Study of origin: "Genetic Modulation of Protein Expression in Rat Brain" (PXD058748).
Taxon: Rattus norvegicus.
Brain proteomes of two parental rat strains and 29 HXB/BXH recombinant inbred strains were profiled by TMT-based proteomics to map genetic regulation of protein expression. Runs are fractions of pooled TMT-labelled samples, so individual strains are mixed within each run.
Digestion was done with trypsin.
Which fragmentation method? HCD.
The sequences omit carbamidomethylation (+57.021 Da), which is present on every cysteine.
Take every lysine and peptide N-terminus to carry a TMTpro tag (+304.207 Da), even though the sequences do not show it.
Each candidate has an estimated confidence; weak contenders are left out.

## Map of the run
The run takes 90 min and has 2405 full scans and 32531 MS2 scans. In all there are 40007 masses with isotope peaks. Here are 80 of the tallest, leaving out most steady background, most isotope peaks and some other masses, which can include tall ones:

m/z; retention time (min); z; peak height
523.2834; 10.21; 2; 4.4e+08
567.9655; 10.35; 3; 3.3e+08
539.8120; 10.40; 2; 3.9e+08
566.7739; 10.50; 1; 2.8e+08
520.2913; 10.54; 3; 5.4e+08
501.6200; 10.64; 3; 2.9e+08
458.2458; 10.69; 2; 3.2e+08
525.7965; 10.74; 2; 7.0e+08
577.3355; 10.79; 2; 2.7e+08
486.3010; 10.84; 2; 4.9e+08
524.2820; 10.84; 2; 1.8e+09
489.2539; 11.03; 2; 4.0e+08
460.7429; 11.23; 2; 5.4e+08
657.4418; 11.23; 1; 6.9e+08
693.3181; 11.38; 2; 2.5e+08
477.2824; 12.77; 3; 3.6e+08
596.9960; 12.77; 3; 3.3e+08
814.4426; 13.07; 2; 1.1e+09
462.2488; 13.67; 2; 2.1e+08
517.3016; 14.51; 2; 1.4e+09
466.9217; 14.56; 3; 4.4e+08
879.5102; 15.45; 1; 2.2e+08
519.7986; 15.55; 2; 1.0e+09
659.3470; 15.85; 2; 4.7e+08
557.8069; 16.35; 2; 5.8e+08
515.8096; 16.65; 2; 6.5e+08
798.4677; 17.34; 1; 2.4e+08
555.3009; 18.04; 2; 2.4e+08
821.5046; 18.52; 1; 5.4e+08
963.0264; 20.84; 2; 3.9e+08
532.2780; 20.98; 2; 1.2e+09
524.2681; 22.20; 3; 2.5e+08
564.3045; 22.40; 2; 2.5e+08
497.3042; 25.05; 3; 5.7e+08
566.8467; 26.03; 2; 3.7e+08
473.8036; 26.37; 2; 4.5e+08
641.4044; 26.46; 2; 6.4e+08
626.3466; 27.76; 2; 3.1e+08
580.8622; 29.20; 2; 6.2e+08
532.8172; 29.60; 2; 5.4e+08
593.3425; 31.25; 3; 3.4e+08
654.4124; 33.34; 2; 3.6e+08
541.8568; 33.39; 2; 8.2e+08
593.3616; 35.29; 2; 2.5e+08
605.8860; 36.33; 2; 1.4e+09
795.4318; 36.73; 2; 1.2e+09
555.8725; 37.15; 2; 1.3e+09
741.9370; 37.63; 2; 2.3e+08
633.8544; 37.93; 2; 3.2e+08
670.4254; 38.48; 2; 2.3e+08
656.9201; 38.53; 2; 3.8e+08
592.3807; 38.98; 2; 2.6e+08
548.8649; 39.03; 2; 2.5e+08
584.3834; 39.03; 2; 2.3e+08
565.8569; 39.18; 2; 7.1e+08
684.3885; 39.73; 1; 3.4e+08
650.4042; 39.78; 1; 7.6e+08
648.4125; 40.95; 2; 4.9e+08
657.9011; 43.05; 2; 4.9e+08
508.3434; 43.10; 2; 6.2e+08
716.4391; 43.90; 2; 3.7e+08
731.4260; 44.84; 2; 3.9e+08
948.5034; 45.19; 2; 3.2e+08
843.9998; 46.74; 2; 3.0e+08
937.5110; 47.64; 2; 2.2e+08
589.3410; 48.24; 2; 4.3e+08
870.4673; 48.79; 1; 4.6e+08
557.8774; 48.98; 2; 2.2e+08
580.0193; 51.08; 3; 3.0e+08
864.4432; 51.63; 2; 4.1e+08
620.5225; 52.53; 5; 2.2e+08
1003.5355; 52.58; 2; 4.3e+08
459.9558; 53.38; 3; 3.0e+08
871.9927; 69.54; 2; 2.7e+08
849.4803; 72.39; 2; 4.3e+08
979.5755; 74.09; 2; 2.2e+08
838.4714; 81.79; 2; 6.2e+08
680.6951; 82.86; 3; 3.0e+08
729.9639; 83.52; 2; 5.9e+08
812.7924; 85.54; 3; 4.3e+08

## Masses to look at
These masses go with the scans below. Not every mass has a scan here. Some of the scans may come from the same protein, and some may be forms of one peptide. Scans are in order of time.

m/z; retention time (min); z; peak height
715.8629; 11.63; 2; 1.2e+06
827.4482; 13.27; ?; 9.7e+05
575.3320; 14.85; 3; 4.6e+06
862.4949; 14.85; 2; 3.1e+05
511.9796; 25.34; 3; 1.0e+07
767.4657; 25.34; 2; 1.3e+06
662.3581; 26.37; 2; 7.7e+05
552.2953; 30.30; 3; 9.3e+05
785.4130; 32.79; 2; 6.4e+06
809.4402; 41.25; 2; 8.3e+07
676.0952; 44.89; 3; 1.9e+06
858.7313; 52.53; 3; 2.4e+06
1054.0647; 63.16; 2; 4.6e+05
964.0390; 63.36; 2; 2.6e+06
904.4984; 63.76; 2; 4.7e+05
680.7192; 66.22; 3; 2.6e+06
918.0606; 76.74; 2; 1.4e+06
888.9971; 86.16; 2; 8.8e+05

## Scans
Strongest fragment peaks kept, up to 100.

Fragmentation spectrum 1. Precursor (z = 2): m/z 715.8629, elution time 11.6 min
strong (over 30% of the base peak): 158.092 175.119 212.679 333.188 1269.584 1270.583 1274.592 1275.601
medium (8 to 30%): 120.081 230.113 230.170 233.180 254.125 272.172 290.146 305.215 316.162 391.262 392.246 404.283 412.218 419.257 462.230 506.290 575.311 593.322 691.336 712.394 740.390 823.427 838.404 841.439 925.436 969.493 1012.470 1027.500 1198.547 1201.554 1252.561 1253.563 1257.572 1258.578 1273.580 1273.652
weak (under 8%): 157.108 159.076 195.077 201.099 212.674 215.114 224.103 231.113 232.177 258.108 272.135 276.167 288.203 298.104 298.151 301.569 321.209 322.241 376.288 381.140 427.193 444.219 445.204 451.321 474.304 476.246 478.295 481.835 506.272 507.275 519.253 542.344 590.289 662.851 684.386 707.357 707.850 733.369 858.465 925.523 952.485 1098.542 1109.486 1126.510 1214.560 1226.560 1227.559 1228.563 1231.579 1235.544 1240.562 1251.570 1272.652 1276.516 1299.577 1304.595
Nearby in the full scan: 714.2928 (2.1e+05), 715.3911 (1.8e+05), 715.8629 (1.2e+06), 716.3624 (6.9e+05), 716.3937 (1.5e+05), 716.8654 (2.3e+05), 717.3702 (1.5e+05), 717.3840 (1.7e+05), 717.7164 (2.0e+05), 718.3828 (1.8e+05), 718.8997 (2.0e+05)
Peak identities:
175.119  y1 +R
276.167  y2 +T
333.188  y3 +G
462.230  y4 +E
590.289  y5 +Q
691.336  y6 +T
838.404  y7 +F
925.436  y8 +S
1012.470  y9 +S
419.257  b1 +N
506.290  b2 +S
593.322  b3 +S
740.390  b4 +F
841.439  b5 +T
969.493  b6 +Q
1098.542  b7 +E
157.108  y1-H2O
158.092  y1-NH3
316.162  y3-NH3
444.219  y4-H2O
445.204  y4-NH3
575.311  b3-H2O
823.427  b5-H2O
391.262  a1
478.295  a2
712.394  a4
707.357  p-NH3^2
120.081  Imm-F
305.215  tag ion
Putative IDs:
1) NSSFTQEGTR (confidence 99%)
Source protein: Tyrosine-protein phosphatase non-receptor type (Ptpn4, G3V6B9)

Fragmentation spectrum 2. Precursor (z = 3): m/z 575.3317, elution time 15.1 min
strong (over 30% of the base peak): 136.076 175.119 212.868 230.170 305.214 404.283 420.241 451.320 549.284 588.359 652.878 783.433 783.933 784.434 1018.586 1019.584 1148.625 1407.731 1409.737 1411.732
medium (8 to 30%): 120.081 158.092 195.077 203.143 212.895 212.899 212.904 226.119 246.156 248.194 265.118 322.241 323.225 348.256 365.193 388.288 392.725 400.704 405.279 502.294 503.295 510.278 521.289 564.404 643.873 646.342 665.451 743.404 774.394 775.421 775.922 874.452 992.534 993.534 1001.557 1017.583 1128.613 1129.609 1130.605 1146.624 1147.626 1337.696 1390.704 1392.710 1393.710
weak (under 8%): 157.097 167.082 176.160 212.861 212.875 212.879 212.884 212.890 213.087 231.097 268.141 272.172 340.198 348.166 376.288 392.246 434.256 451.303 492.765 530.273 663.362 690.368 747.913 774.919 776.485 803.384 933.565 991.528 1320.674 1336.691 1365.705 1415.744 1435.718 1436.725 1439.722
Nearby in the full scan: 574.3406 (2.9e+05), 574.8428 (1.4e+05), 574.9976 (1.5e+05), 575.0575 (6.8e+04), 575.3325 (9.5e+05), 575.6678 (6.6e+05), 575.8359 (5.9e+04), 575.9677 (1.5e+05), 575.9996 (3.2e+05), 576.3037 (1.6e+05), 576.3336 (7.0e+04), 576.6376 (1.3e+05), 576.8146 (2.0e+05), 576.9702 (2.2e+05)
Peak identities:
451.320  y1 +K
564.404  y2 +L
665.451  y3 +T
588.359  y7^2
652.878  y8^2 +E
420.241  b1 +D
549.284  b2 +E
646.342  b3 +P
774.394  b4 +Q
530.273  b6^2 +RE
776.485  y4-H2O
933.565  y5-NH3
643.873  y8-H2O^2
392.246  a1
521.289  a2
305.214  tag ion
Putative IDs:
1) DEPQRETLK (confidence 99%)
Source protein: CD9 antigen (Cd9, P40241)

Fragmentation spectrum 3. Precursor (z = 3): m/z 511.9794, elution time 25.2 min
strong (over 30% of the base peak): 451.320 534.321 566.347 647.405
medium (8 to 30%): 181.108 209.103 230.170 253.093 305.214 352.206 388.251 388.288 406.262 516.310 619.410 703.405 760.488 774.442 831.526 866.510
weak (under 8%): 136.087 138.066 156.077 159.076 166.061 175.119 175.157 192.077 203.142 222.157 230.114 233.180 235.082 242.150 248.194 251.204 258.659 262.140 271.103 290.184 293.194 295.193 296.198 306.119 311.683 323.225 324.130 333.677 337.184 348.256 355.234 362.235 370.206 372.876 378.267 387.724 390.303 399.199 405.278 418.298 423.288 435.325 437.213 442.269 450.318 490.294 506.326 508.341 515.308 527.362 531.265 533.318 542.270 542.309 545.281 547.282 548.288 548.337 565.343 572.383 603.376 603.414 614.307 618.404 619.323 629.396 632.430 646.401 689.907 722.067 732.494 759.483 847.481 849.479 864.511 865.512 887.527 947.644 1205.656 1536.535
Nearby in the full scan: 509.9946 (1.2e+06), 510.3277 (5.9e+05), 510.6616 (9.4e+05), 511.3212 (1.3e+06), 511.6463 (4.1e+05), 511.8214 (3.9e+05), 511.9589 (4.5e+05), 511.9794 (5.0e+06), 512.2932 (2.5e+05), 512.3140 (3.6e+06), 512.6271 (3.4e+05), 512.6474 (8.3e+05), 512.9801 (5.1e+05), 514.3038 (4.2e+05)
Peak identities:
451.320  y1 +K
566.347  y2 +D
703.405  y3 +H
352.206  y3^2
774.442  y4 +A
387.724  y4^2
887.527  y5 +I
406.262  b1 +T
534.321  b2 +Q
647.405  b3 +L
760.488  b4 +I
831.526  b5 +A
542.309  b7^2 +HD
548.337  y2-H2O
516.310  b2-H2O
629.396  b3-H2O
378.267  a1
506.326  a2
619.410  a3
732.494  a4
181.108  AH-CO internal
209.103  AH internal
242.150  QL internal
253.093  HD internal
324.130  AHD internal
355.234  QLI internal
437.213  IAHD internal
305.214  tag ion
Putative IDs:
1) TQLIAHDK (confidence 99%)
Source protein: DDB1- and CUL4-associated factor 7 (Dcaf7, A6HJZ8)

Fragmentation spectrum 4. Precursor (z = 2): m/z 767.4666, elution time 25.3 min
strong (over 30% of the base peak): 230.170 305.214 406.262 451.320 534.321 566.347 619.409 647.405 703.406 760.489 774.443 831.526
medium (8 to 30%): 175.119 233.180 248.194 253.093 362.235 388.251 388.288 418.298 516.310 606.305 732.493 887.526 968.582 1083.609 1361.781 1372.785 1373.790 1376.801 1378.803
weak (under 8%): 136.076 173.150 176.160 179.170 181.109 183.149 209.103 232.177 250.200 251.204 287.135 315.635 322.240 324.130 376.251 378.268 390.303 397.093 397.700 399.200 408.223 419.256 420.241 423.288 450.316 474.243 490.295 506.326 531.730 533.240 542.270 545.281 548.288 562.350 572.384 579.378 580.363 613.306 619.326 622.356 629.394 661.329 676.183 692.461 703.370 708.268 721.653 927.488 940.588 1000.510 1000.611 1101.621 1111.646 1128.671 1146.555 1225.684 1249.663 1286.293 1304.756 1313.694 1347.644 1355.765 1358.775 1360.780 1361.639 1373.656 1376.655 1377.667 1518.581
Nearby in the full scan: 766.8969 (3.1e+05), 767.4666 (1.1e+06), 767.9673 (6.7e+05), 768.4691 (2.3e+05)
Same neutral mass as scan 3, at another charge and at about the same time. Shared peaks include that scan's b3, b4, b5, y1, y2, y3, y4 and y5.
Peak identities:
451.320  y1 +K
566.347  y2 +D
703.406  y3 +H
774.443  y4 +A
887.526  y5 +I
1000.611  y6 +L
1128.671  y7 +Q
406.262  b1 +T
534.321  b2 +Q
647.405  b3 +L
760.489  b4 +I
831.526  b5 +A
968.582  b6 +H
1083.609  b7 +D
1111.646  y7-NH3
516.310  b2-H2O
629.394  b3-H2O
378.268  a1
506.326  a2
619.409  a3
732.493  a4
940.588  a6
181.109  AH-CO internal
209.103  AH internal
253.093  HD internal
324.130  AHD internal
305.214  tag ion
Putative IDs:
1) TQLIAHDK (confidence 99%)
Source protein: DDB1- and CUL4-associated factor 7 (Dcaf7, A6HJZ8)

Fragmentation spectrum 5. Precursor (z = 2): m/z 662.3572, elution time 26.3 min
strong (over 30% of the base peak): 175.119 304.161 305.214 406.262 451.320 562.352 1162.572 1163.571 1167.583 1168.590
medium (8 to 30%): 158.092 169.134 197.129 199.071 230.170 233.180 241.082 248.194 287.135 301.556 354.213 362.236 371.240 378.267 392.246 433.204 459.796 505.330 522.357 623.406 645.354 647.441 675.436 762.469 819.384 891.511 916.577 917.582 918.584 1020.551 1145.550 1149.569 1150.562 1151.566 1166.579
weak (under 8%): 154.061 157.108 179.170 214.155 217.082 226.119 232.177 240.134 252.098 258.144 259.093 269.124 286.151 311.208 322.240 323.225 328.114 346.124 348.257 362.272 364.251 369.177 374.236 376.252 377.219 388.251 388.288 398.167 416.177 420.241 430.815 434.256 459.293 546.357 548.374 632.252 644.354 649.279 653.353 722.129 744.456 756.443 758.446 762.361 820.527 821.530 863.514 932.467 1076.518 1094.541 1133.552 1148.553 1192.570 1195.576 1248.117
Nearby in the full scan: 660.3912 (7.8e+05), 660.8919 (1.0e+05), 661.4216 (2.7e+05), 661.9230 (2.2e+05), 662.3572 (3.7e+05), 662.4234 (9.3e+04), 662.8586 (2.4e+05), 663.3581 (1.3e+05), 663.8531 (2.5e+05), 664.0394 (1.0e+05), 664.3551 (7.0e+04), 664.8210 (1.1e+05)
Peak identities:
175.119  y1 +R
304.161  y2 +E
433.204  y3 +E
649.279  y5 +SE
762.361  y6 +L
819.384  y7 +G
932.467  y8 +L
392.246  b1 +S
505.330  b2 +L
562.352  b3 +G
675.436  b4 +L
762.469  b5 +S
891.511  b6 +E
1020.551  b7 +E
157.108  y1-H2O
158.092  y1-NH3
286.151  y2-H2O
287.135  y2-NH3
416.177  y3-NH3
632.252  y5-NH3
744.456  b5-H2O
364.251  a1
647.441  a4
863.514  a6
653.353  p-H2O^2
240.134  GLS-H2O internal
258.144  GLS internal
328.114  SEE-H2O internal
346.124  SEE internal
305.214  tag ion
Putative IDs:
1) SLGLSEEER (confidence 99%)
Source protein: UDP-glucose glycoprotein glucosyltransferase 2 (ENSRNOG00000063112, A0A8I6AAP2)

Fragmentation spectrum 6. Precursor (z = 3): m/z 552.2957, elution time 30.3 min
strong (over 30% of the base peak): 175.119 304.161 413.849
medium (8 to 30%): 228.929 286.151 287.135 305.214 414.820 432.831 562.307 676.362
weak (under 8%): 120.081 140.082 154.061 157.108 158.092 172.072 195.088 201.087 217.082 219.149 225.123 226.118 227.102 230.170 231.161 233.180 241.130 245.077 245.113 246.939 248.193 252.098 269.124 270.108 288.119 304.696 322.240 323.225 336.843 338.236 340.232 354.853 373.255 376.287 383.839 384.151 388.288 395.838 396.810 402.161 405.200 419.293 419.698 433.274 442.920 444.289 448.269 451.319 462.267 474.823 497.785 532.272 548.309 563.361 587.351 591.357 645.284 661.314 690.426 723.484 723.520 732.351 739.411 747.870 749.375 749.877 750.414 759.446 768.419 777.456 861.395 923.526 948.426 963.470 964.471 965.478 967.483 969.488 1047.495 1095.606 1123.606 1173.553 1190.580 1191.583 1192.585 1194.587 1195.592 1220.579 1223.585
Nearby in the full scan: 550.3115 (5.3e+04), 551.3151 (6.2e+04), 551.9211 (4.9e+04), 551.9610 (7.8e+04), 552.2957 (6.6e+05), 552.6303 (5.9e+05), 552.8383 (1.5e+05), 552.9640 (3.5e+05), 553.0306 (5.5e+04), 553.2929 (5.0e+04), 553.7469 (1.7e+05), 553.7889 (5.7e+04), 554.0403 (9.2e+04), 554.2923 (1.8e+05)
Peak identities:
175.119  y1 +R
304.161  y2 +E
532.272  y4 +LD
661.314  y5 +E
732.351  y6 +A
861.395  y7 +E
948.426  y8 +S
1047.495  y9 +V
231.161  b1^2 +R
304.696  b2^2 +F
923.526  b5 +VSE
462.267  b5^2
497.785  b6^2 +A
1123.606  b7 +E
562.307  b7^2
676.362  b9^2 +LD
157.108  y1-H2O
158.092  y1-NH3
286.151  y2-H2O
287.135  y2-NH3
402.161  y3-NH3
591.357  b2-NH3
690.426  b3-NH3
777.456  b4-NH3
1095.606  a7
201.087  EA internal
217.082  SE internal
245.077  DE internal
270.108  SEA-H2O internal
288.119  SEA internal
120.081  Imm-F
305.214  tag ion
Putative IDs:
1) RFVSEAELDER (confidence 99%)
Source protein: NEFA-interacting nuclear protein NIP30 (Psme3ip1, Q6AY90)

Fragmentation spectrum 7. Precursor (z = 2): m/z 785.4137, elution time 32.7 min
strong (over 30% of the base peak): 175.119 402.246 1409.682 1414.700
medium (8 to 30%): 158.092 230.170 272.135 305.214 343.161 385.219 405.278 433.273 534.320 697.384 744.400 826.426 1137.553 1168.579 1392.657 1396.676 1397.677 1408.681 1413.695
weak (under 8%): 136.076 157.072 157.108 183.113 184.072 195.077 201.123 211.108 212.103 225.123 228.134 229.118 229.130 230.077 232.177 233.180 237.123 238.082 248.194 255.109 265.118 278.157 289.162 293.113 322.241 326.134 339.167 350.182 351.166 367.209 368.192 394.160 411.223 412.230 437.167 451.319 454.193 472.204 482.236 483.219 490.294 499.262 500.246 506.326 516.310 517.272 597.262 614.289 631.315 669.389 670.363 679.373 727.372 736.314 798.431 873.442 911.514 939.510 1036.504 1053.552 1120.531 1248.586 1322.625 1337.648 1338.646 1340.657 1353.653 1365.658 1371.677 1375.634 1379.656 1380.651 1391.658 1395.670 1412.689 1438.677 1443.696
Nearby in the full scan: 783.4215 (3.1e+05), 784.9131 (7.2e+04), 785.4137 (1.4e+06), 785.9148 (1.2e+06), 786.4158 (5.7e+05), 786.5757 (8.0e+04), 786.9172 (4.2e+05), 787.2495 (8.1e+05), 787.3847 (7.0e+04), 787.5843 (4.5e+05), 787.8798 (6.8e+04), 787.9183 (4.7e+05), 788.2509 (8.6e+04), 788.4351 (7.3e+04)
Peak identities:
175.119  y1 +R
289.162  y2 +N
402.246  y3 +L
517.272  y4 +D
631.315  y5 +N
744.400  y6 +L
873.442  y7 +E
1036.504  y8 +Y
1137.553  y9 +T
433.273  b1 +Q
534.320  b2 +T
697.384  b3 +Y
826.426  b4 +E
939.510  b5 +L
1053.552  b6 +N
1168.579  b7 +D
157.108  y1-H2O
158.092  y1-NH3
272.135  y2-NH3
385.219  y3-NH3
499.262  y4-H2O
500.246  y4-NH3
614.289  y5-NH3
727.372  y6-NH3
1120.531  y9-NH3
516.310  b2-H2O
679.373  b3-H2O
405.278  a1
506.326  a2
669.389  a3
798.431  a4
911.514  a5
201.123  DL-CO internal
228.134  LN internal
229.118  DL internal
230.077  ND internal
237.123  TY-CO internal
265.118  TY internal
293.113  YE internal
343.161  LND internal
394.160  TYE internal
472.204  ELND internal
136.076  Imm-Y
305.214  tag ion
Putative IDs:
1) QTYELNDLNR (confidence 99%)
Source protein: Phospholipid phosphatase-related protein type 4 (Plppr4, Q7TMB7)

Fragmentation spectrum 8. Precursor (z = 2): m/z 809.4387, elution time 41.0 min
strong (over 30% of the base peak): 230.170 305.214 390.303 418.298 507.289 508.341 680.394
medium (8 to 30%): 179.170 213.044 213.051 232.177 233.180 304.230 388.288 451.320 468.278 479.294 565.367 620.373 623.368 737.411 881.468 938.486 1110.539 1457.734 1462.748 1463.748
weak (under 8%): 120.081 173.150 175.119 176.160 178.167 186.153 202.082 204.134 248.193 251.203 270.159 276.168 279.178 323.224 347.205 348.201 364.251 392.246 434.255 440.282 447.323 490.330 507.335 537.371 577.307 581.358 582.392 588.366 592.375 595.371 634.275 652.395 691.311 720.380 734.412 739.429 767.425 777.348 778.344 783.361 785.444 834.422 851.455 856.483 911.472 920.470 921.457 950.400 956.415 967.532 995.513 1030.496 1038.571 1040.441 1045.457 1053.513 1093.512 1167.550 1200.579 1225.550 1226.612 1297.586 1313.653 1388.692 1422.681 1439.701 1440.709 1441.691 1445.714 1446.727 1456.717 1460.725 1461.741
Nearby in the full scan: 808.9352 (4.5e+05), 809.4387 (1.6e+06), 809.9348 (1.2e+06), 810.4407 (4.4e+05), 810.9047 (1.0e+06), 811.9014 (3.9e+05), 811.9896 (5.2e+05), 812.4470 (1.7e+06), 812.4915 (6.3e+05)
Peak identities:
451.320  y1 +K
508.341  y2 +G
623.368  y3 +D
737.411  y4 +N
851.455  y5 +N
938.486  y6 +S
1053.513  y7 +D
1200.579  y8 +F
418.298  b1 +L
565.367  b2 +F
680.394  b3 +D
767.425  b4 +S
881.468  b5 +N
995.513  b6 +N
1110.539  b7 +D
1167.550  b8 +G
490.330  y2-H2O
720.380  y4-NH3
834.422  y5-NH3
920.470  y6-H2O
921.457  y6-NH3
1093.512  b7-NH3
390.303  a1
537.371  a2
652.395  a3
739.429  a4
202.082  SN internal
120.081  Imm-F
305.214  tag ion
Putative IDs:
1) LFDSNNDGK (confidence 99%)
Source protein: Calbindin (Calb1, P07171)

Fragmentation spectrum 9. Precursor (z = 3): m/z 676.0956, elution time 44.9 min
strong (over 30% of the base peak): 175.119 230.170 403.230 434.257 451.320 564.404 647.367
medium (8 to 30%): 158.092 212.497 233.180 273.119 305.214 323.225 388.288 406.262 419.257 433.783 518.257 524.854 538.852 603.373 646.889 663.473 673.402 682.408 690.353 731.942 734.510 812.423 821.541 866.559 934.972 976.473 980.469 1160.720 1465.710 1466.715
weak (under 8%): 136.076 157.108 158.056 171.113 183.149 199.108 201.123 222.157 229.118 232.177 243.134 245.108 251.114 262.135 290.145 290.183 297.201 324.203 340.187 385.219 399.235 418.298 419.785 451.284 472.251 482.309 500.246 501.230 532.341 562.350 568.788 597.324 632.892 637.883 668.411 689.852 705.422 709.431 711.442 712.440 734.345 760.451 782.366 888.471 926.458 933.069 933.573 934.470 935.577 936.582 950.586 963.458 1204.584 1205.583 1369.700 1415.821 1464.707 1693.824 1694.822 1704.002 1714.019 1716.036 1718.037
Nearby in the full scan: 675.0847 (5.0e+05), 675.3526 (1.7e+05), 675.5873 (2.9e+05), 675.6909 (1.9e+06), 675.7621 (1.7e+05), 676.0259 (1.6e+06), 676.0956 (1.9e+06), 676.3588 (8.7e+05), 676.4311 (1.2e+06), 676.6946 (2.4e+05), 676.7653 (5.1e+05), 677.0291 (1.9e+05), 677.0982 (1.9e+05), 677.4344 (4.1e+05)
Peak identities:
451.320  y1 +K
564.404  y2 +I
663.473  y3 +V
734.510  y4 +A
821.541  y5 +S
950.586  y6 +E
532.341  y7^2 +I
1160.720  y8 +P
434.257  b1 +E
866.559  b2 +K
433.783  b2^2
482.309  b3^2 +P
538.852  b4^2 +I
603.373  b5^2 +E
646.889  b6^2 +S
682.408  b7^2 +A
731.942  b8^2 +V
637.883  b6-H2O^2
673.402  b7-H2O^2
406.262  a1
340.187  PIE internal
597.324  PIESAV internal
305.214  tag ion
Putative IDs:
1) EKPIESAVIK (confidence 99%)
Source protein: Zinc finger protein 638 (Zfp638, A0ABK0LYF2)

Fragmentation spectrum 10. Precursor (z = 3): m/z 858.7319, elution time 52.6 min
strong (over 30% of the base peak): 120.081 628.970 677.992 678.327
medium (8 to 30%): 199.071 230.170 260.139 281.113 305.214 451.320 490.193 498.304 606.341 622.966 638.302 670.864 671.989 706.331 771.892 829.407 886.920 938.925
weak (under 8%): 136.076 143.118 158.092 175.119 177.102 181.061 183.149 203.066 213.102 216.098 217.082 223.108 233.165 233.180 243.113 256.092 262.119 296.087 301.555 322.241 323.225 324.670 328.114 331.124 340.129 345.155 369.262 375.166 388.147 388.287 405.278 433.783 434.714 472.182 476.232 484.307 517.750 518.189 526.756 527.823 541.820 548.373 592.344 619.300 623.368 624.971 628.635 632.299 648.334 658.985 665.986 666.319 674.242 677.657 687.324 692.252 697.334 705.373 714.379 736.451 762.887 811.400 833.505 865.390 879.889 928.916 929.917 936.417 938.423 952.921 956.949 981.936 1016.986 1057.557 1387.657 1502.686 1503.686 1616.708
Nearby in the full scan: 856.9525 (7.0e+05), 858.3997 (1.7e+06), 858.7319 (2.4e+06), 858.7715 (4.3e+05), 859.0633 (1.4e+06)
Peak identities:
281.113  y2 +FD
369.262  b1^2 +K
433.783  b2^2 +E
498.304  b3^2 +E
541.820  b4^2 +S
606.341  b5^2 +E
670.864  b6^2 +E
714.379  b7^2 +S
771.892  b8^2 +D
829.407  b9^2 +D
886.920  b10^2 +D
705.373  b7-H2O^2
762.887  b8-H2O^2
262.119  GFG internal
120.081  Imm-F
305.214  tag ion
Putative IDs:
1) KEESEESDDDM(+15.99)GFGLFD (confidence 99%)
Source protein: Large ribosomal subunit protein P2 (Rplp2, P02401)

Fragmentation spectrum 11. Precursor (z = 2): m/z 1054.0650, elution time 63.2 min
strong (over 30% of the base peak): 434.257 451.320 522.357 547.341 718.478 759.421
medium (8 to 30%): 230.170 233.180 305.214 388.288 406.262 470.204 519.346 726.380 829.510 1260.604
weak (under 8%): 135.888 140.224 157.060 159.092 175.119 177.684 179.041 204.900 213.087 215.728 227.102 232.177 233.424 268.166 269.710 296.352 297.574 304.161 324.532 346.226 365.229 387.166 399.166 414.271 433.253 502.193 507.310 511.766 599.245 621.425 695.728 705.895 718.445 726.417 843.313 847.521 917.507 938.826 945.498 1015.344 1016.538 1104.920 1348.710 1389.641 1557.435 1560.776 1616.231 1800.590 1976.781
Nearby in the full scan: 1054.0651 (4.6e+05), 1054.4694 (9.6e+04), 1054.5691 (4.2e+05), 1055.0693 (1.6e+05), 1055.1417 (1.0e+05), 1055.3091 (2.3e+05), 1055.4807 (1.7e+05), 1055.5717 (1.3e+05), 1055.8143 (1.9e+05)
Peak identities:
451.320  y1 +K
522.357  y2 +A
621.425  y3 +V
718.478  y4 +P
847.521  y5 +E
1348.710  y9
1560.776  y11 +PD
434.257  b1 +E
547.341  b2 +L
759.421  b4 +PD
945.498  b5 +W
1016.538  b6 +A
1260.604  b8 +ED
1389.641  b9 +E
829.510  y5-H2O
406.262  a1
519.346  a2
917.507  a5
213.087  PD internal
227.102  EP internal
268.166  PVA internal
387.166  WAE internal
399.166  PDW internal
470.204  PDWA internal
502.193  DWAE internal
599.245  PDWAE internal
159.092  Imm-W
305.214  tag ion
Putative IDs:
1) ELPDWAEDEPVAK (confidence 99%)
Source protein: Aldehyde dehydrogenase, dimeric NADP-preferring (Aldh3a1, P11883)

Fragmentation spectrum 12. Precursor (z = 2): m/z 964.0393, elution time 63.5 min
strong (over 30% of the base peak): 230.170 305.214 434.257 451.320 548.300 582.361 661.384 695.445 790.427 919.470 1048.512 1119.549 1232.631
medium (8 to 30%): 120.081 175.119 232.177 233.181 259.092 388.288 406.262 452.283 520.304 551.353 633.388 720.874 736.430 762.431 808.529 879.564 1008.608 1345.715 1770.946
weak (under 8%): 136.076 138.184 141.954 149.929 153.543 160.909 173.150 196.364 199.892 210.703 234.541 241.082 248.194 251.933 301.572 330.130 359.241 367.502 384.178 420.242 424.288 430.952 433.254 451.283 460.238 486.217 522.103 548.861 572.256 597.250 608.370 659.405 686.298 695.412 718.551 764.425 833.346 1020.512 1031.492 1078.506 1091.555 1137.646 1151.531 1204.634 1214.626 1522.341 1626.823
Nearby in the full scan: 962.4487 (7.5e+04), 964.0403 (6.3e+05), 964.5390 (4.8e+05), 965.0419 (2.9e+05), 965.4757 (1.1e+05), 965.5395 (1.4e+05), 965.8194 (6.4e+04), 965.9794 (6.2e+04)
Peak identities:
451.320  y1 +K
582.361  y2 +M
695.445  y3 +I
808.529  y4 +I
879.564  y5 +A
1008.608  y6 +E
1137.646  y7 +E
434.257  b1 +E
548.300  b2 +N
661.384  b3 +L
790.427  b4 +E
919.470  b5 +E
1048.512  b6 +E
1119.549  b7 +A
1232.631  b8 +I
1345.715  b9 +I
1031.492  b6-NH3
1214.626  b8-H2O
406.262  a1
520.304  a2
633.388  a3
762.431  a4
1020.512  a6
1091.555  a7
1204.634  a8
241.082  EE-H2O internal
259.092  EE internal
330.130  EEA internal
486.217  NLEE internal
305.214  tag ion
Putative IDs:
1) ENLEEEAIIMK (confidence 99%)
Source protein: NADH dehydrogenase [ubiquinone] 1 alpha subcomplex subunit 13 (Yjefn3, A0ABK0LD16)

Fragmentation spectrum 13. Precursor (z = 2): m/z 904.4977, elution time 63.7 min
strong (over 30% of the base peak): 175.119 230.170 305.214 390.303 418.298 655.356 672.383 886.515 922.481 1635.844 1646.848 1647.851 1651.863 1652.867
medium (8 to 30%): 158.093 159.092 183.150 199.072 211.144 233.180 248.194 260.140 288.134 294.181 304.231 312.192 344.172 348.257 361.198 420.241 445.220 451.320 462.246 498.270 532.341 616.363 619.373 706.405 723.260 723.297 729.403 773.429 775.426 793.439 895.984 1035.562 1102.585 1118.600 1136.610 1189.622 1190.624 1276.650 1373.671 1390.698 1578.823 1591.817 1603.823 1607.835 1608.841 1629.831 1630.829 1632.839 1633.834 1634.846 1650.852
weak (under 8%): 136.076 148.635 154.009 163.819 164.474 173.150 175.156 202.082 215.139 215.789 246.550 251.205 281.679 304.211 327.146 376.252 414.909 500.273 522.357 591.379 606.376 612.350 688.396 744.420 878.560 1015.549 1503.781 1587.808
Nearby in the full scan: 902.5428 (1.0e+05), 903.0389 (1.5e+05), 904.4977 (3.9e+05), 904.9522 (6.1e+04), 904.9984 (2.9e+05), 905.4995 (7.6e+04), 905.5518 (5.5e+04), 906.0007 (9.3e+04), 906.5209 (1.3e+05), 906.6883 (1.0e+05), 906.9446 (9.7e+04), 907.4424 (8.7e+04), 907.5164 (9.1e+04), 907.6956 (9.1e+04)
Peak identities:
175.119  y1 +R
361.198  y2 +W
462.246  y3 +T
672.383  y5 +PI
773.429  y6 +T
886.515  y7 +L
1015.549  y8 +E
1102.585  y9 +S
1189.622  y10 +S
1276.650  y11 +S
1390.698  y12 +N
418.298  b1 +L
532.341  b2 +N
619.373  b3 +S
706.405  b4 +S
793.439  b5 +S
922.481  b6 +E
1035.562  b7 +L
1136.610  b8 +T
158.093  y1-NH3
344.172  y2-NH3
445.220  y3-NH3
655.356  y5-NH3
1373.671  y12-NH3
688.396  b4-H2O
775.426  b5-H2O
1118.600  b8-H2O
390.303  a1
591.379  a3
895.984  p-NH3^2
183.150  PI-CO internal
202.082  NS internal
211.144  PI internal
215.139  LT internal
260.140  TW-CO internal
288.134  TW internal
294.181  LTP-H2O internal
312.192  LTP internal
498.270  PITW internal
159.092  Imm-W
305.214  tag ion
1190.624  y10+i
Putative IDs:
1) LNSSSELTPITWR (confidence 99%)
Source protein: Glycine cleavage system P protein (Gldc, D4A5Q9)

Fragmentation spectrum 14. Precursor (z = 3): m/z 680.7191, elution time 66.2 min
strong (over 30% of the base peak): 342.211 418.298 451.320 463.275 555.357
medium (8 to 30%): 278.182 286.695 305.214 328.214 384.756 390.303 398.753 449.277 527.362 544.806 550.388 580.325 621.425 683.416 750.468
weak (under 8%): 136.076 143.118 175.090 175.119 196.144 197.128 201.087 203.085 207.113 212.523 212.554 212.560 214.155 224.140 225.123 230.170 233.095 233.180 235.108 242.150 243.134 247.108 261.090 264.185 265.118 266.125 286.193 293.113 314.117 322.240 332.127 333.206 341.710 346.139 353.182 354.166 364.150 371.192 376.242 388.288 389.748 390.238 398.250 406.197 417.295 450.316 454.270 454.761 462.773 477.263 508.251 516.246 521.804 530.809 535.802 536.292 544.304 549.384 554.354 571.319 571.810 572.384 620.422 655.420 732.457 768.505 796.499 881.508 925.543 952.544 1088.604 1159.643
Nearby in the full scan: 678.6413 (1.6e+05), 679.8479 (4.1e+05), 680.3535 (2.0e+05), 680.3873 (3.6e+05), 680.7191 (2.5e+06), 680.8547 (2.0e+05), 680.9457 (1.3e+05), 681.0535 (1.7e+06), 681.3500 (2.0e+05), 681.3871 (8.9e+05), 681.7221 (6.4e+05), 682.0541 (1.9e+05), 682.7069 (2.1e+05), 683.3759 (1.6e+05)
Peak identities:
451.320  y1 +K
550.388  y2 +V
621.425  y3 +A
750.468  y4 +E
881.508  y5 +M
952.544  y6 +A
418.298  b1 +I
555.357  b2 +H
278.182  b2^2
683.416  b3 +Q
342.211  b3^2
796.499  b4 +I
398.753  b4^2
925.543  b5 +E
463.275  b5^2
1088.604  b6 +Y
544.806  b6^2
1159.643  b7 +A
580.325  b7^2
732.457  y4-H2O
333.206  b3-H2O^2
389.748  b4-H2O^2
390.238  b4-NH3^2
454.270  b5-H2O^2
454.761  b5-NH3^2
535.802  b6-H2O^2
536.292  b6-NH3^2
571.319  b7-H2O^2
571.810  b7-NH3^2
390.303  a1
527.362  a2
655.420  a3
768.505  a4
175.090  AM-CO internal
201.087  EA internal
203.085  AM internal
207.113  YA-CO internal
214.155  QI-CO internal
225.123  IE-H2O internal
233.095  ME-CO internal
235.108  YA internal
242.150  QI internal
243.134  IE internal
261.090  ME internal
265.118  EY-CO internal
266.125  HQ internal
293.113  EY internal
314.117  AME-H2O internal
332.127  AME internal
346.139  EYA-H2O internal
353.182  QIE-H2O internal
364.150  EYA internal
371.192  QIE internal
406.197  IEY internal
508.251  HQIE internal
136.076  Imm-Y
305.214  tag ion
Putative IDs:
1) IHQIEYAMEAVK (confidence 99%)
Source protein: Proteasome subunit alpha type-1 (Psma1, P18420)

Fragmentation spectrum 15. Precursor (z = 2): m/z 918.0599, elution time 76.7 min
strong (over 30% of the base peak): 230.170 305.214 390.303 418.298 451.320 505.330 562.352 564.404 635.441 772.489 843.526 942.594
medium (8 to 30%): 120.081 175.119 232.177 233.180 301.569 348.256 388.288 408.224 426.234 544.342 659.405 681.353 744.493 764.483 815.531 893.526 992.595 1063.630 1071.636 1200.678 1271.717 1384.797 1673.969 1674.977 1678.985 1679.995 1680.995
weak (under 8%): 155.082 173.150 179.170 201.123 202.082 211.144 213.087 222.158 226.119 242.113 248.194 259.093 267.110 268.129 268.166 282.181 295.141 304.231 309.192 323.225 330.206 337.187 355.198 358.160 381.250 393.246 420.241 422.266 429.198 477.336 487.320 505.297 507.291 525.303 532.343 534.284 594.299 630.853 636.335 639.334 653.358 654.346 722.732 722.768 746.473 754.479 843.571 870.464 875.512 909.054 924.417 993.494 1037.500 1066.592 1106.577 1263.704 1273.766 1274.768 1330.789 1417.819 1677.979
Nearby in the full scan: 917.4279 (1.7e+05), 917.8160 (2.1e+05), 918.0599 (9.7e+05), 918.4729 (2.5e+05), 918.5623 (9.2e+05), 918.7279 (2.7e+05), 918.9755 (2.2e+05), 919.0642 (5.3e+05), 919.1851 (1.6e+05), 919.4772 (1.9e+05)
Peak identities:
451.320  y1 +K
564.404  y2 +L
635.441  y3 +A
764.483  y4 +E
893.526  y5 +E
992.595  y6 +V
1063.630  y7 +A
1273.766  y9 +PL
1330.789  y10 +G
1417.819  y11 +S
418.298  b1 +L
505.330  b2 +S
562.352  b3 +G
659.405  b4 +P
772.489  b5 +L
843.526  b6 +A
942.594  b7 +V
1071.636  b8 +E
1200.678  b9 +E
1271.717  b10 +A
1384.797  b11 +L
746.473  y4-H2O
875.512  y5-H2O
487.320  b2-H2O
544.342  b3-H2O
754.479  b5-H2O
390.303  a1
477.336  a2
744.493  a5
815.531  a6
909.054  p-H2O^2
155.082  GP internal
211.144  PL internal
242.113  SGP internal
259.093  EE internal
268.166  GPL internal
282.181  PLA internal
355.198  SGPL internal
358.160  VEE internal
381.250  PLAV internal
429.198  AVEE internal
639.334  PLAVEE internal
305.214  tag ion
1274.768  y9+i
Putative IDs:
1) LSGPLAVEEALK (confidence 99%)
Source protein: F-actin monooxygenase (Mical3, A0A8I6A4K7)

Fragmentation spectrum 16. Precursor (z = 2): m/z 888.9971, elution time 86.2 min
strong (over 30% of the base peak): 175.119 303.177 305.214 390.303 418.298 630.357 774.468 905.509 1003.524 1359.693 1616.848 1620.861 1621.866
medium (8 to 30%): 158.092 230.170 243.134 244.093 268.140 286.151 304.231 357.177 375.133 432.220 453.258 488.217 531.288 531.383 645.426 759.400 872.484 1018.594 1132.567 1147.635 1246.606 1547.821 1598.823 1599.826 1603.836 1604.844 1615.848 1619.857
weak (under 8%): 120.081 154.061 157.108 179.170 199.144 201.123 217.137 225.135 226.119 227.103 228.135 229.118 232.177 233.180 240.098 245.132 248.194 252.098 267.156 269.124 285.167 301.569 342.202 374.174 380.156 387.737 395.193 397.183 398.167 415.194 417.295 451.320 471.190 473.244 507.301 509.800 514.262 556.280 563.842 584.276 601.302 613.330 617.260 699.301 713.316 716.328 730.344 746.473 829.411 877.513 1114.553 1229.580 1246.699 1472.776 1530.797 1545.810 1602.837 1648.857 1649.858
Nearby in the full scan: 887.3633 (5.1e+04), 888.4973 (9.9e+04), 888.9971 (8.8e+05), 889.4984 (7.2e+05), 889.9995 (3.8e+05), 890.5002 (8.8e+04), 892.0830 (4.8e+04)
Peak identities:
175.119  y1 +R
303.177  y2 +Q
432.220  y3 +E
531.288  y4 +V
630.357  y5 +V
759.400  y6 +E
872.484  y7 +L
1003.524  y8 +M
1132.567  y9 +E
1246.606  y10 +N
1359.693  y11 +L
418.298  b1 +I
531.383  b2 +L
645.426  b3 +N
774.468  b4 +E
905.509  b5 +M
1018.594  b6 +L
1147.635  b7 +E
1246.699  b8 +V
157.108  y1-H2O
158.092  y1-NH3
285.167  y2-H2O
286.151  y2-NH3
415.194  y3-NH3
514.262  y4-NH3
613.330  y5-NH3
1114.553  y9-H2O
1229.580  y10-NH3
390.303  a1
746.473  a4
877.513  a5
199.144  VV internal
201.123  EV-CO internal
217.137  ML-CO internal
228.135  LN internal
229.118  EV internal
243.134  LE internal
244.093  NE internal
245.132  ML internal
342.202  LEV internal
357.177  LNE internal
374.174  EML internal
375.133  NEM internal
473.244  MLEV internal
488.217  LNEM internal
305.214  tag ion
Putative IDs:
1) ILNEMLEVVEQR (confidence 99%)
Source protein: F-actin monooxygenase (Mical3, A0A8I6A4K7)

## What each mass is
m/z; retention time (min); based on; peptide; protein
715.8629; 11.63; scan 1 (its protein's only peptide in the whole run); NSSFTQEGTR; Ptpn4 (rests on one peptide)
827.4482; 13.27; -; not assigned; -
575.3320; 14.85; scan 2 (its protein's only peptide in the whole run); DEPQRETLK; Cd9 (rests on one peptide)
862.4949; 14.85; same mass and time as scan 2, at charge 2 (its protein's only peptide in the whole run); DEPQRETLK; Cd9 (rests on one peptide)
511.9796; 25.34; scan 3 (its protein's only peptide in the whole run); TQLIAHDK; Dcaf7 (rests on one peptide)
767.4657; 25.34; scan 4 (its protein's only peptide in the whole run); TQLIAHDK; Dcaf7 (rests on one peptide)
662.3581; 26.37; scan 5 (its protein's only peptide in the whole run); SLGLSEEER; UDP-glucose glycoprotein glucosyltransferase 2 (A0A8I6AAP2) (rests on one peptide)
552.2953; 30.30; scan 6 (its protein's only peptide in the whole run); RFVSEAELDER; Psme3ip1 (rests on one peptide)
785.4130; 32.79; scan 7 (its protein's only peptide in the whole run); QTYELNDLNR; Plppr4 (rests on one peptide)
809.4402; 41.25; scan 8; LFDSNNDGK; Calb1
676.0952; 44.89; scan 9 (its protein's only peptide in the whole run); EKPIESAVIK; Zfp638 (rests on one peptide)
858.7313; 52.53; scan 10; KEESEESDDDM(+15.99)GFGLFD; Rplp2
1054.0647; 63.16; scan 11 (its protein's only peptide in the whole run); ELPDWAEDEPVAK; Aldh3a1 (rests on one peptide)
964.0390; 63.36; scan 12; ENLEEEAIIMK; Yjefn3
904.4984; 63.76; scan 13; LNSSSELTPITWR; Gldc
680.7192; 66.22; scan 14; IHQIEYAMEAVK; Psma1
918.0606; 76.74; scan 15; LSGPLAVEEALK; Mical3
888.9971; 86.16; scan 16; ILNEMLEVVEQR; Mical3

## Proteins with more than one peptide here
- Scans 15 and 16: 2 peptides of F-actin monooxygenase (Mical3, A0A8I6A4K7). These scans cover residues 1512-1523 and 2154-2165 of its 2200 residues.